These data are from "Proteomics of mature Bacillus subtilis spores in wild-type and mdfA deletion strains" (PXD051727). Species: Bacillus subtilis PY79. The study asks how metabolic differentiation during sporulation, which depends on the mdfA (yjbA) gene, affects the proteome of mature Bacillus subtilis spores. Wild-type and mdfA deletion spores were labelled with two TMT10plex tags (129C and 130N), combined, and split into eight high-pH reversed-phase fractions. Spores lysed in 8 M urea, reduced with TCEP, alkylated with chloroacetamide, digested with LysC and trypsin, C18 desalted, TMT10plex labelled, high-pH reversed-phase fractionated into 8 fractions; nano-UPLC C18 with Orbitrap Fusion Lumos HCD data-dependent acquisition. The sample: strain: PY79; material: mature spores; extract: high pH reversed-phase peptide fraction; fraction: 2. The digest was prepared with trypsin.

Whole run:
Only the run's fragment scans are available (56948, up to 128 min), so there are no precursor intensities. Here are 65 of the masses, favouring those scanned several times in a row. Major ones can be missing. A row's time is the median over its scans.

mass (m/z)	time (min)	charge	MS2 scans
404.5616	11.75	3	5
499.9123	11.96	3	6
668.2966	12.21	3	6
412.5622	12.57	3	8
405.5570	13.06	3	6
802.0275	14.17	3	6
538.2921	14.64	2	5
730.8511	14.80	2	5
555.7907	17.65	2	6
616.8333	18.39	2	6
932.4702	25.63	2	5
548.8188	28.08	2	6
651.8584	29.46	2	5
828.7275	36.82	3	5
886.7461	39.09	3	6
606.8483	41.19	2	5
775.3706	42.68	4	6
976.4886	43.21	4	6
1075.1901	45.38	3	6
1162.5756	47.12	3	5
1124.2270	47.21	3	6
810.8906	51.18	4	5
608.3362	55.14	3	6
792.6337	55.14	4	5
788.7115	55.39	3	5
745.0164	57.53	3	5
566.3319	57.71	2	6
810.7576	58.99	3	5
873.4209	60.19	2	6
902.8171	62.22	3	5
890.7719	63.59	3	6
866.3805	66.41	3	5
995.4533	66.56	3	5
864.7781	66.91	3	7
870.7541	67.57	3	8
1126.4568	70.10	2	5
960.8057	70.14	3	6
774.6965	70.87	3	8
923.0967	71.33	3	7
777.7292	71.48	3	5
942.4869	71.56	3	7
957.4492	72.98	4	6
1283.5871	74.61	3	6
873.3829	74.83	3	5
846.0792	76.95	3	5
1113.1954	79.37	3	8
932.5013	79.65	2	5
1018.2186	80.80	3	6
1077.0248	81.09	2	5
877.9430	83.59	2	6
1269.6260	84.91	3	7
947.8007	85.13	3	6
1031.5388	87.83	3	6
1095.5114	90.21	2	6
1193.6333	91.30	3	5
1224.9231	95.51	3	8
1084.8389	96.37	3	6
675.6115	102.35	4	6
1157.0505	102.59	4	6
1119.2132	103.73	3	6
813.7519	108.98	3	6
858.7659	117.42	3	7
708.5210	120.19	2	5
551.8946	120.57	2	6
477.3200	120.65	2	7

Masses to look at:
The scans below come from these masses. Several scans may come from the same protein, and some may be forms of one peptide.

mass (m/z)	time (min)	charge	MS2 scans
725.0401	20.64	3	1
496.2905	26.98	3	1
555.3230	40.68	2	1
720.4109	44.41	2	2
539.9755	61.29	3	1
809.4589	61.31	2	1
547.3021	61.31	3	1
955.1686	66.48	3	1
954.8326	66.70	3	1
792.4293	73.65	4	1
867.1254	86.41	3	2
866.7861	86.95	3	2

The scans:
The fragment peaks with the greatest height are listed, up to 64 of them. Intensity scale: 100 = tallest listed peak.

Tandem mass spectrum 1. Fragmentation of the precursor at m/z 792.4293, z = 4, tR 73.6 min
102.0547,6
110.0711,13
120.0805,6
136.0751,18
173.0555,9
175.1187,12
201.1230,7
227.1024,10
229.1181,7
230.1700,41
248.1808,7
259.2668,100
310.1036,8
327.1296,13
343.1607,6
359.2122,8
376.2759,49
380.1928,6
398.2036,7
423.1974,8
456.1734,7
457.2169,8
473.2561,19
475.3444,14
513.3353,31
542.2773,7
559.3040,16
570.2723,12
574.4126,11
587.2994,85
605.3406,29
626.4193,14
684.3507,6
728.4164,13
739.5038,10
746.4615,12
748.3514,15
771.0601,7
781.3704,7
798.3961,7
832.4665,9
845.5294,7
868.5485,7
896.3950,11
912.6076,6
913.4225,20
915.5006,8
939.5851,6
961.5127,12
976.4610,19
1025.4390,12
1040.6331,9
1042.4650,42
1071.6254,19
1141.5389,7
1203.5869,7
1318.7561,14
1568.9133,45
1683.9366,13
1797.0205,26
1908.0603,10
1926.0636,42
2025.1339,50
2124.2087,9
Best candidate: [TMT6plex]-ENNPNDEVVELDLHK[TMT6plex]ENLPYLGR at M+1 (strong)
Peak assignments: E immonium (102.0547) | H immonium (110.0711) | Y immonium (136.0751) | y1 (175.1187) | EV-CO internal (201.1230) | EV internal (229.1181) | tag ion (230.1700) | PND internal (327.1296) | b1 (359.2122) | PNDE internal (456.1734) | b2 (473.2561) | a3 (559.3040) | b3-NH3 (570.2723) | b3 (587.2994) | y5 (605.3406) | b4 (684.3507) | y10^2 (728.4164) | b5-NH3 (781.3704) | b5 (798.3961) | y7 (832.4665) | b6-NH3 (896.3950) | b6 (913.4225) | y8 (961.5127) | b7-NH3 (1025.4390) | b7 (1042.4650) | b8 (1141.5389) | y11 (1568.9133) | y12 (1683.9366) | y13 (1797.0205) | y14-H2O (1908.0603) | y14 (1926.0636) | y15 (2025.1339) | y16 (2124.2087)

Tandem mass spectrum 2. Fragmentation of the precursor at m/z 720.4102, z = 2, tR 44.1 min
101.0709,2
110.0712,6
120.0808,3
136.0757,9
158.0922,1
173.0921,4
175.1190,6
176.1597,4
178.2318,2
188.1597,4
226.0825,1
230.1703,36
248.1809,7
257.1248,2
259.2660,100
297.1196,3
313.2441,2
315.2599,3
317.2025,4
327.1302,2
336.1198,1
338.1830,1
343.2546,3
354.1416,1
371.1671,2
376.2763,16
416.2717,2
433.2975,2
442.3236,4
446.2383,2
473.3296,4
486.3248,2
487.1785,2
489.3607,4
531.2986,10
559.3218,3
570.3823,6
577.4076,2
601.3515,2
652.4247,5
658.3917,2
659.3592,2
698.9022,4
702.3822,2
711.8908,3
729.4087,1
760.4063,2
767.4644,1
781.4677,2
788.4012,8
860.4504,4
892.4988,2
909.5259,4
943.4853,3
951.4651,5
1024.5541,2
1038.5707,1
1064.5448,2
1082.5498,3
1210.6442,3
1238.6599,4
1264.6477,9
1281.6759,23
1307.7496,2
Best candidate: [TMT6plex]-SVDQEYLK[TMT6plex] (very strong)
Peak assignments: Q immonium (101.0709) | Y immonium (136.0757) | tag ion (230.1703) | b1 (317.2025) | y1 (376.2763) | b2 (416.2717) | y2 (489.3607) | b3 (531.2986) | y3 (652.4247) | b4 (659.3592) | a5 (760.4063) | y4 (781.4677) | b5 (788.4012) | y5-NH3 (892.4988) | y5 (909.5259) | b6 (951.4651) | y6 (1024.5541) | b7 (1064.5448)

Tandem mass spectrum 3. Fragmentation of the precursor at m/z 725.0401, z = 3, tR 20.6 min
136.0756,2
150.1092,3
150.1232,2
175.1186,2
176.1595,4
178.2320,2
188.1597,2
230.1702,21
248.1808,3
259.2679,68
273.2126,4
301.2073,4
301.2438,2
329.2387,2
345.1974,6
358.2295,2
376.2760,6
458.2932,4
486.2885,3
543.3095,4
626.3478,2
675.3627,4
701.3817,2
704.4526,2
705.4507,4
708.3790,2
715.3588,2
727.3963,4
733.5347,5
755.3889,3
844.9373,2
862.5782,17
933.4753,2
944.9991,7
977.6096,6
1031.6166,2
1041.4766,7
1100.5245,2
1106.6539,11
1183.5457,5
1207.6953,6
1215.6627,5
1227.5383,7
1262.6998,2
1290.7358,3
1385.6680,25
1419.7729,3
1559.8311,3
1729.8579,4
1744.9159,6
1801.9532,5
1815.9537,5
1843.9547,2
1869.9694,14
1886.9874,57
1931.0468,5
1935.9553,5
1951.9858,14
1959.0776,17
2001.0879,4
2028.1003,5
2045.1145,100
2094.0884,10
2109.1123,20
Best candidate: [TMT6plex]-AGQGM[Oxidation]EM[Oxidation]TEDEK[TMT6plex]K[TMT6plex] (strong)
Peak assignments: tag ion (230.1702) | a1 (273.2126) | b1 (301.2073) | b2 (358.2295) | y1 (376.2760) | a3 (458.2932) | b3 (486.2885) | b4 (543.3095) | b5-CH4SO (626.3478) | y2 (733.5347) | b6-CH4SO (755.3889) | y3 (862.5782) | y4 (977.6096) | y5 (1106.6539) | y6 (1207.6953) | y7-CH4SO (1290.7358) | y8-CH4SO (1419.7729)

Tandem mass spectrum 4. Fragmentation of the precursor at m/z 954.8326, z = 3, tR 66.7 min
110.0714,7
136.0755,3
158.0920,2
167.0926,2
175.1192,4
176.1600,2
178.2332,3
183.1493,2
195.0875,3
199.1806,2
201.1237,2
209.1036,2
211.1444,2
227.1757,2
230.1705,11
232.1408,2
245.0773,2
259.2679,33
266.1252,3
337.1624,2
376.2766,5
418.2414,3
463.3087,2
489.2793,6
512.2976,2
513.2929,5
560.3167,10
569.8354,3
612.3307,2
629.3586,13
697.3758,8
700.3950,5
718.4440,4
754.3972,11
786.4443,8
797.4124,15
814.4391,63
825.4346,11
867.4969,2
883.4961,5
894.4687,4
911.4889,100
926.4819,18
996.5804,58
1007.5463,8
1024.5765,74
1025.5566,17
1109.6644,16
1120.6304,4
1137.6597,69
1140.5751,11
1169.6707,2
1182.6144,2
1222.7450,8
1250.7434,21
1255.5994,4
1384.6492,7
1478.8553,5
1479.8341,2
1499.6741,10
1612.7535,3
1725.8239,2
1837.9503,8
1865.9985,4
Best candidate: [TMT6plex]-ARGDANPILLIDEDDVTAGHAASVGR (very strong)
Peak assignments: H immonium (110.0714) | y1-NH3 (158.0920) | GH-CO internal (167.0926) | y1 (175.1192) | PI-CO internal (183.1493) | GH internal (195.0875) | IL-CO internal (199.1806) | VT internal (201.1237) | HA internal (209.1036) | PI internal (211.1444) | IL internal (227.1757) | tag ion (230.1705) | y2 (232.1408) | DE internal (245.0773) | AGH internal (266.1252) | AGHA internal (337.1624) | y4 (418.2414) | y5 (489.2793) | y6 (560.3167) | b4-NH3 (612.3307) | b4 (629.3586) | y7 (697.3758) | b5 (700.3950) | y8 (754.3972) | a6 (786.4443) | b6-NH3 (797.4124) | b6 (814.4391) | y9 (825.4346) | a7 (883.4961) | b7-NH3 (894.4687) | b7 (911.4889) | y10 (926.4819) | a8 (996.5804) | b8-NH3 (1007.5463) | b8 (1024.5765) | y11 (1025.5566) | a9 (1109.6644) | b9-NH3 (1120.6304) | b9 (1137.6597) | y12 (1140.5751) | a10 (1222.7450) | b10 (1250.7434) | y13 (1255.5994) | y14 (1384.6492) | b12 (1478.8553) | y15 (1499.6741) | y16 (1612.7535) | b15 (1837.9503)

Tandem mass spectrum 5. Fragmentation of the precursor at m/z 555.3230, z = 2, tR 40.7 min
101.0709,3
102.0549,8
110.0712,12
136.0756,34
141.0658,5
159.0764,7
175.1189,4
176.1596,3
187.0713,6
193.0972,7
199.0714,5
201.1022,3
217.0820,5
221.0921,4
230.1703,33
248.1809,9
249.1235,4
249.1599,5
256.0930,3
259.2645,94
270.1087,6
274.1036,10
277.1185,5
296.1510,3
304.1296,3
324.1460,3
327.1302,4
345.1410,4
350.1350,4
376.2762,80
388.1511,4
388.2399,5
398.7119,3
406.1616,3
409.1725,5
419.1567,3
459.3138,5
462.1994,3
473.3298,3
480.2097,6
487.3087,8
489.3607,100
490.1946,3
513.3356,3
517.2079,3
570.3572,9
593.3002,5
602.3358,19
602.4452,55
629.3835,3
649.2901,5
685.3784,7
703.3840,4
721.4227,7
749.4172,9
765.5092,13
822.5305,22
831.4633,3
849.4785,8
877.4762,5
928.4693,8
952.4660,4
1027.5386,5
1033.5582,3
Best candidate: ASEGYILK[TMT6plex] (very strong)
Peak assignments: E immonium (102.0549) | Y immonium (136.0756) | b2-H2O (141.0658) | b2 (159.0764) | EG internal (187.0713) | GY-CO internal (193.0972) | SE-H2O internal (199.0714) | SE internal (217.0820) | GY internal (221.0921) | tag ion (230.1703) | SEG-H2O internal (256.0930) | b3-H2O (270.1087) | SEG internal (274.1036) | b4-H2O (327.1302) | b4 (345.1410) | EGY internal (350.1350) | y1 (376.2762) | y2 (489.3607) | b5-H2O (490.1946) | y3 (602.4452) | y4 (765.5092) | y5 (822.5305)

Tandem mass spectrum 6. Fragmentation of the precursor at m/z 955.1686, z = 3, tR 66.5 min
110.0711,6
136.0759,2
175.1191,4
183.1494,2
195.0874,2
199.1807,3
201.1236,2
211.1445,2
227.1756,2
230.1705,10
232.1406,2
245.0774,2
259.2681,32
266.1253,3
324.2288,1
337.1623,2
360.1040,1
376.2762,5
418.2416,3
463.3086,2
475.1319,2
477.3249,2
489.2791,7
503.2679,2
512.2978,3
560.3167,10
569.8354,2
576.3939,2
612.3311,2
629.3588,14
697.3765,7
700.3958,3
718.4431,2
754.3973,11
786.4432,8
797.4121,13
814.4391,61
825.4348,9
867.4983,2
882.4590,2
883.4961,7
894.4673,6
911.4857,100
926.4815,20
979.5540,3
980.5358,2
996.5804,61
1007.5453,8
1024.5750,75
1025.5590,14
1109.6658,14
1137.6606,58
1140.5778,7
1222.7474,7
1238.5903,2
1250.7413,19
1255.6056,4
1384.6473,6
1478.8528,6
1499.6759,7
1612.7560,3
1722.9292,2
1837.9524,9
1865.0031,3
Best candidate: [TMT6plex]-ARGDANPILLIDEDDVTAGHAASVGR at M+1 (very strong)
Peak assignments: H immonium (110.0711) | y1 (175.1191) | PI-CO internal (183.1494) | GH internal (195.0874) | IL-CO internal (199.1807) | VT internal (201.1236) | PI internal (211.1445) | IL internal (227.1756) | tag ion (230.1705) | y2 (232.1406) | DE internal (245.0774) | AGH internal (266.1253) | PIL internal (324.2288) | AGHA internal (337.1623) | DED internal (360.1040) | y4 (418.2416) | DEDD internal (475.1319) | y5 (489.2791) | y6 (560.3167) | b4-NH3 (612.3311) | b4 (629.3588) | y7 (697.3765) | b5 (700.3958) | y8 (754.3973) | a6 (786.4432) | b6-NH3 (797.4121) | b6 (814.4391) | y9 (825.4348) | a7 (883.4961) | b7-NH3 (894.4673) | b7 (911.4857) | y10 (926.4815) | a8 (996.5804) | b8-NH3 (1007.5453) | b8 (1024.5750) | y11 (1025.5590) | a9 (1109.6658) | b9 (1137.6606) | y12 (1140.5778) | a10 (1222.7474) | b10 (1250.7413) | y13 (1255.6056) | y14 (1384.6473) | b12 (1478.8528) | y15 (1499.6759) | y16 (1612.7560) | b14 (1722.9292) | b15 (1837.9524)

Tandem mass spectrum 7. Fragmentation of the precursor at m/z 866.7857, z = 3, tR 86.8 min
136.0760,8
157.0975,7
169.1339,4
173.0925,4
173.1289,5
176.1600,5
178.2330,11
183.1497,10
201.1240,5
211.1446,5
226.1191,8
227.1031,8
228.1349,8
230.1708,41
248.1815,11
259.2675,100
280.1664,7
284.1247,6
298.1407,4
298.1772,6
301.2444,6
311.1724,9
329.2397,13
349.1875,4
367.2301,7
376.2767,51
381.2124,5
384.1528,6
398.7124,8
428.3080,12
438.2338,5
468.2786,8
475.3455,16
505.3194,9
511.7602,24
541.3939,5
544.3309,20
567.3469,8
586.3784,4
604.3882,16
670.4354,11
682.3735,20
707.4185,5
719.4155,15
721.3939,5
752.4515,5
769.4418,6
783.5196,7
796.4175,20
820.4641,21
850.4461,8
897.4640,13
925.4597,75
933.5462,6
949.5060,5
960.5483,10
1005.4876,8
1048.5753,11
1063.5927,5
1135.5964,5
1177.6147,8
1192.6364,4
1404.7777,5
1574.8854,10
Best candidate: [TMT6plex]-HTVNNEPLSSLEDLTDEVK[TMT6plex] (strong)
Peak assignments: tag ion (230.1708) | PLS-H2O internal (280.1664) | PLS internal (298.1772) | b1 (367.2301) | y1 (376.2767) | b2 (468.2786) | y2 (475.3455) | b3 (567.3469) | y3-H2O (586.3784) | y3 (604.3882) | y4 (719.4155) | y5 (820.4641) | y6 (933.5462) | y7 (1048.5753) | y8 (1177.6147)
Further peaks fit a co-eluting peptide: [TMT6plex]-VVIELVESEEK[TMT6plex], 2+, precursor 866.51. Ions: b2 (428.3080) | y2 (505.3194) | b3 (541.3939) | b4 (670.4354) | y4 (721.3939) | b5 (783.5196) | y6 (949.5060)

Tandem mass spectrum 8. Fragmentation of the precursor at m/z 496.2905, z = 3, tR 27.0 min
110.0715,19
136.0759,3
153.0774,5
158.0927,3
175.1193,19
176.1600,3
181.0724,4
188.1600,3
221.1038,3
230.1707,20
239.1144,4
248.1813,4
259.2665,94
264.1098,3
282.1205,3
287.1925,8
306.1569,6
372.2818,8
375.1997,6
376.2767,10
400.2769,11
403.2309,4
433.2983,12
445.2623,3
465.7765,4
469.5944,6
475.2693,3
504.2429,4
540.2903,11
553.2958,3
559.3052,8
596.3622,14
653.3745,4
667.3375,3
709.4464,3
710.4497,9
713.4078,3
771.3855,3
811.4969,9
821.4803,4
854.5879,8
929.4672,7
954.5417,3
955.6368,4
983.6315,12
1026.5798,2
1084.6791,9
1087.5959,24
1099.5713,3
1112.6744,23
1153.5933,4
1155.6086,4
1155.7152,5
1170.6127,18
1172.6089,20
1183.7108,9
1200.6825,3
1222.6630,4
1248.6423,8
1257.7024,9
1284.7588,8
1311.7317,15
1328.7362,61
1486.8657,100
Best candidate: [TMT6plex]-GIPK[TMT6plex]EEAER (very strong)
Peak assignments: y1-NH3 (158.0927) | y1 (175.1193) | tag ion (230.1707) | b1 (287.1925) | a2 (372.2818) | y3 (375.1997) | b2 (400.2769) | y4 (504.2429) | b4 (854.5879) | a5 (955.6368) | b5 (983.6315) | a6 (1084.6791) | y7 (1087.5959) | b6 (1112.6744) | a7 (1155.7152) | b7 (1183.7108) | y8 (1200.6825) | precursor (1486.8657)

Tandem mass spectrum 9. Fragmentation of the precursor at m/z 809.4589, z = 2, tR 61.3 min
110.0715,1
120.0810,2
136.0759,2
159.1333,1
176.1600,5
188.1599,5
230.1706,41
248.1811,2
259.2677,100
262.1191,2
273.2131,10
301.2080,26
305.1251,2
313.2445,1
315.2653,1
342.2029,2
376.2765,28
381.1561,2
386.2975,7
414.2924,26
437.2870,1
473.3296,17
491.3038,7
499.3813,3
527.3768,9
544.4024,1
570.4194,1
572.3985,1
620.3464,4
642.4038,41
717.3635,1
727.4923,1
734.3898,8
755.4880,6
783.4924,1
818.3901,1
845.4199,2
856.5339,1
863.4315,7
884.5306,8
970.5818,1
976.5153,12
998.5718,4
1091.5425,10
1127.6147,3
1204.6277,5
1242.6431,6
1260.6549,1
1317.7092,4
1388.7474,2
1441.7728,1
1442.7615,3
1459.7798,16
Best candidate: [TMT6plex]-ALIDIENEDK[TMT6plex] (very strong)
Peak assignments: tag ion (230.1706) | a1 (273.2131) | b1 (301.2080) | LID internal (342.2029) | y1 (376.2765) | a2 (386.2975) | b2 (414.2924) | y2 (491.3038) | a3 (499.3813) | b3 (527.3768) | y3 (620.3464) | b4 (642.4038) | y4-NH3 (717.3635) | a5 (727.4923) | y4 (734.3898) | b5 (755.4880) | y5-H2O (845.4199) | a6 (856.5339) | y5 (863.4315) | b6 (884.5306) | a7 (970.5818) | y6 (976.5153) | b7 (998.5718) | y7 (1091.5425) | b8 (1127.6147) | y8 (1204.6277) | b9 (1242.6431) | y9 (1317.7092)

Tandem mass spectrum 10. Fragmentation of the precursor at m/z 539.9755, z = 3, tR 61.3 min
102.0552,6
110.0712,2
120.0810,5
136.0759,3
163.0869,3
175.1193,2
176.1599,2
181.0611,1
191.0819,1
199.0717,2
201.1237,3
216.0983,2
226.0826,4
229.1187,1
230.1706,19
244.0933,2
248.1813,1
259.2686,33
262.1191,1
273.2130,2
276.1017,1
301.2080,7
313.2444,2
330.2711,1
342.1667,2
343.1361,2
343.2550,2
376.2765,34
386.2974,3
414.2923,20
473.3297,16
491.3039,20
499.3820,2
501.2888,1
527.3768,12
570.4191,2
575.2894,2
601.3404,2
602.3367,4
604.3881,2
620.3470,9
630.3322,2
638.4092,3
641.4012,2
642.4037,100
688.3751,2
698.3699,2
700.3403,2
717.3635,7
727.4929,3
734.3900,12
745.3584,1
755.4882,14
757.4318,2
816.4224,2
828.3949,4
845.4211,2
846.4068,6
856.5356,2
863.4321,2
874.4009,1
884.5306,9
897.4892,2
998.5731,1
Same neutral mass as scan 9, in a different charge state and at about the same time. Recurring here: scan 9's b5, b6, b7, y1, y2, y3, y4 and y5.
Best candidate: [TMT6plex]-ALIDIENEDK[TMT6plex] (very strong)
Peak assignments: E immonium (102.0552) | ID-CO internal (201.1237) | EN-CO internal (216.0983) | EN-H2O internal (226.0826) | ID internal (229.1187) | tag ion (230.1706) | EN internal (244.0933) | a1 (273.2130) | b1 (301.2080) | y1 (376.2765) | a2 (386.2974) | b2 (414.2923) | y2 (491.3039) | a3 (499.3820) | b3 (527.3768) | y3-H2O (602.3367) | y3 (620.3470) | b4 (642.4037) | y4-NH3 (717.3635) | a5 (727.4929) | y4 (734.3900) | b5 (755.4882) | y5-H2O (845.4211) | y5-NH3 (846.4068) | a6 (856.5356) | y5 (863.4321) | b6 (884.5306) | b7 (998.5731)

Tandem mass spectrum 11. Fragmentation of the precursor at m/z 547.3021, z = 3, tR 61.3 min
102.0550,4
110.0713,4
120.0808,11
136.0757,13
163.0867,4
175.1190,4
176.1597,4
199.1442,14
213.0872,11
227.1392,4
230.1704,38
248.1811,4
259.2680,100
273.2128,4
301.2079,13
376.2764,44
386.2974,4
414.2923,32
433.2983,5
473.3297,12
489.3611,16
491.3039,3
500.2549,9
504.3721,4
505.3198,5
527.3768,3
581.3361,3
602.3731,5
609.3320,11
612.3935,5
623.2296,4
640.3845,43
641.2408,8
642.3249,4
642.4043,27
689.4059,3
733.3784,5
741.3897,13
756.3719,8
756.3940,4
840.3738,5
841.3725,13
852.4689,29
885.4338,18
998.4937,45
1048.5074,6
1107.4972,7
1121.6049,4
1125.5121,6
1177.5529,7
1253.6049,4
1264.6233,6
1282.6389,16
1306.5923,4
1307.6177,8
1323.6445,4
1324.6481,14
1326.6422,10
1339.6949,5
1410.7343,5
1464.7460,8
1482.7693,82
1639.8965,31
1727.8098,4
Relative to scan 10, this peptide measures about 21.98 Da heavier. The peaks in common include scan 10's b1, b2, b3, b4, y1 and y2. Shifted by that mass: scan 10's y3 to 642.3249, y4 to 756.3719.
Best candidate: [TMT6plex]-ALIDIENEDK[TMT6plex] with a sodium ion in place of a proton (+21.982 Da) (unlocalised) (strong)
Peak assignments: E immonium (102.0550) | tag ion (230.1704) | a1 (273.2128) | b1 (301.2079) | y1 (376.2764) | a2 (386.2974) | b2 (414.2923) | y2 (491.3039) | b3 (527.3768) | y3 (642.3249) | b4 (642.4043) | y4 (756.3719) | y6 (998.4937) | b9 (1264.6233) | y9 (1339.6949) | precursor (1639.8965)

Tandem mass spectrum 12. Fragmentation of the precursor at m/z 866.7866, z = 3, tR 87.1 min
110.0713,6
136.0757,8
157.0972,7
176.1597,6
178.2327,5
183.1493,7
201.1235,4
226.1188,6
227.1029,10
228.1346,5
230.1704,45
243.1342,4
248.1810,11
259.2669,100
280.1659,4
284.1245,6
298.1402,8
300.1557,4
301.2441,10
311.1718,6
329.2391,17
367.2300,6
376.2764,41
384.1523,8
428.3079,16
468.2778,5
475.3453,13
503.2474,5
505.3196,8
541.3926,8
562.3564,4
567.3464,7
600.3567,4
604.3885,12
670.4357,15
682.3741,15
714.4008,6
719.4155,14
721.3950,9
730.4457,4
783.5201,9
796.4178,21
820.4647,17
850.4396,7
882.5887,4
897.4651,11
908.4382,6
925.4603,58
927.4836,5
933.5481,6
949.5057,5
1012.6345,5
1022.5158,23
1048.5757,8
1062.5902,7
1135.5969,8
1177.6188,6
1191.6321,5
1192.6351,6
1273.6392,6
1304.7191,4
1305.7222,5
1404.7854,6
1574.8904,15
The same precursor as scan 7 and at about the same time. The peaks in common include that scan's y1, y2, y3, y4, y5, y6, y7 and y8.
Best candidate: [TMT6plex]-HTVNNEPLSSLEDLTDEVK[TMT6plex] (strong)
Peak assignments: H immonium (110.0713) | tag ion (230.1704) | b1 (367.2300) | y1 (376.2764) | b2 (468.2778) | y2 (475.3453) | b3 (567.3464) | y3 (604.3885) | y4 (719.4155) | y5 (820.4647) | y6 (933.5481) | y7 (1048.5757) | y8 (1177.6188)
Further peaks fit a co-eluting peptide: [TMT6plex]-VVIELVESEEK[TMT6plex], 2+, precursor 866.51. Ions: b2 (428.3079) | y2 (505.3196) | b3 (541.3926) | b4 (670.4357) | y4 (721.3950) | b5 (783.5201) | y5 (850.4396) | b6 (882.5887) | y6 (949.5057) | y7 (1062.5902) | y8 (1191.6321) | y9 (1304.7191)

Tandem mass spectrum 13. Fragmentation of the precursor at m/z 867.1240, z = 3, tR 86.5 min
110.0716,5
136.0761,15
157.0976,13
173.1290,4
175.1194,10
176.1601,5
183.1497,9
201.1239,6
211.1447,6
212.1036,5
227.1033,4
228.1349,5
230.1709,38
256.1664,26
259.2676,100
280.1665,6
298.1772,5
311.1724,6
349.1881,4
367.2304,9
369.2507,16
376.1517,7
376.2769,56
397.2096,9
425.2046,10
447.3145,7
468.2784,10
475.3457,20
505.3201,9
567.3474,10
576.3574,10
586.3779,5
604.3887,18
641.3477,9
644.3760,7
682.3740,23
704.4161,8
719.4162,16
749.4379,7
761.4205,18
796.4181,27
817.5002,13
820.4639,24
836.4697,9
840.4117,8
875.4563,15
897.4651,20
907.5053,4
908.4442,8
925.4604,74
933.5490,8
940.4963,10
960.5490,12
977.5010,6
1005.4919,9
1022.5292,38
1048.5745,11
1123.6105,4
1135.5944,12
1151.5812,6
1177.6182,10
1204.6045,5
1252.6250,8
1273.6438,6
Best candidate: [TMT6plex]-HTVDNEPLSSLEDLTDEVK[TMT6plex] (very strong)
Peak assignments: H immonium (110.0716) | TV-CO internal (173.1290) | PL-CO internal (183.1497) | TV internal (201.1239) | PL internal (211.1447) | EP internal (227.1033) | tag ion (230.1709) | PLS-H2O internal (280.1665) | PLS internal (298.1772) | b1 (367.2304) | y1 (376.2769) | b2 (468.2784) | y2 (475.3457) | b3 (567.3474) | y3-H2O (586.3779) | y3 (604.3887) | b4 (682.3740) | y4 (719.4162) | b5 (796.4181) | y5 (820.4639) | a6 (897.4651) | b6 (925.4604) | y6 (933.5490) | b7-NH3 (1005.4919) | y7 (1048.5745) | b8 (1135.5944) | y8 (1177.6182)

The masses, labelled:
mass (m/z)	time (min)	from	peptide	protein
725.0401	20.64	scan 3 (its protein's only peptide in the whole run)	[TMT6plex]-AGQGM[Oxidation]EM[Oxidation]TEDEK[TMT6plex]K[TMT6plex]	azoR1 (rests on one peptide)
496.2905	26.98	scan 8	[TMT6plex]-GIPK[TMT6plex]EEAER	sufD
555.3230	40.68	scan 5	ASEGYILK[TMT6plex]	sufD
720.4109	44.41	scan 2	[TMT6plex]-SVDQEYLK[TMT6plex]	sufD
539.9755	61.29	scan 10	[TMT6plex]-ALIDIENEDK[TMT6plex]	sufD
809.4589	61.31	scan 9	[TMT6plex]-ALIDIENEDK[TMT6plex]	sufD
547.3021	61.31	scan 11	[TMT6plex]-ALIDIENEDK[TMT6plex] with a sodium ion in place of a proton (+21.982 Da) (unlocalised)	sufD
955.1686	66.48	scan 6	[TMT6plex]-ARGDANPILLIDEDDVTAGHAASVGR at M+1	sufD
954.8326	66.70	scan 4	[TMT6plex]-ARGDANPILLIDEDDVTAGHAASVGR	sufD
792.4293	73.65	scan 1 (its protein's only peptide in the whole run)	[TMT6plex]-ENNPNDEVVELDLHK[TMT6plex]ENLPYLGR at M+1	azoR1 (rests on one peptide)
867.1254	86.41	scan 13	[TMT6plex]-HTVDNEPLSSLEDLTDEVK[TMT6plex]	sufD
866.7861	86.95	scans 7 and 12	[TMT6plex]-HTVNNEPLSSLEDLTDEVK[TMT6plex]	a variant or close relative of sufD

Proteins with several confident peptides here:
- Scans 1 and 3: 2 peptides of FMN-dependent NADH:quinone oxidoreductase 1 (azoR1, O35022). These scans cover residues 32-54 and 63-75 of its 208 residues.
- Scans 2, 4, 5, 6, 7, 8, 9, 10, 11, 12 and 13: 7 peptides of Iron-sulfur cluster assembly protein SufD (sufD, O32165) or of its close relatives.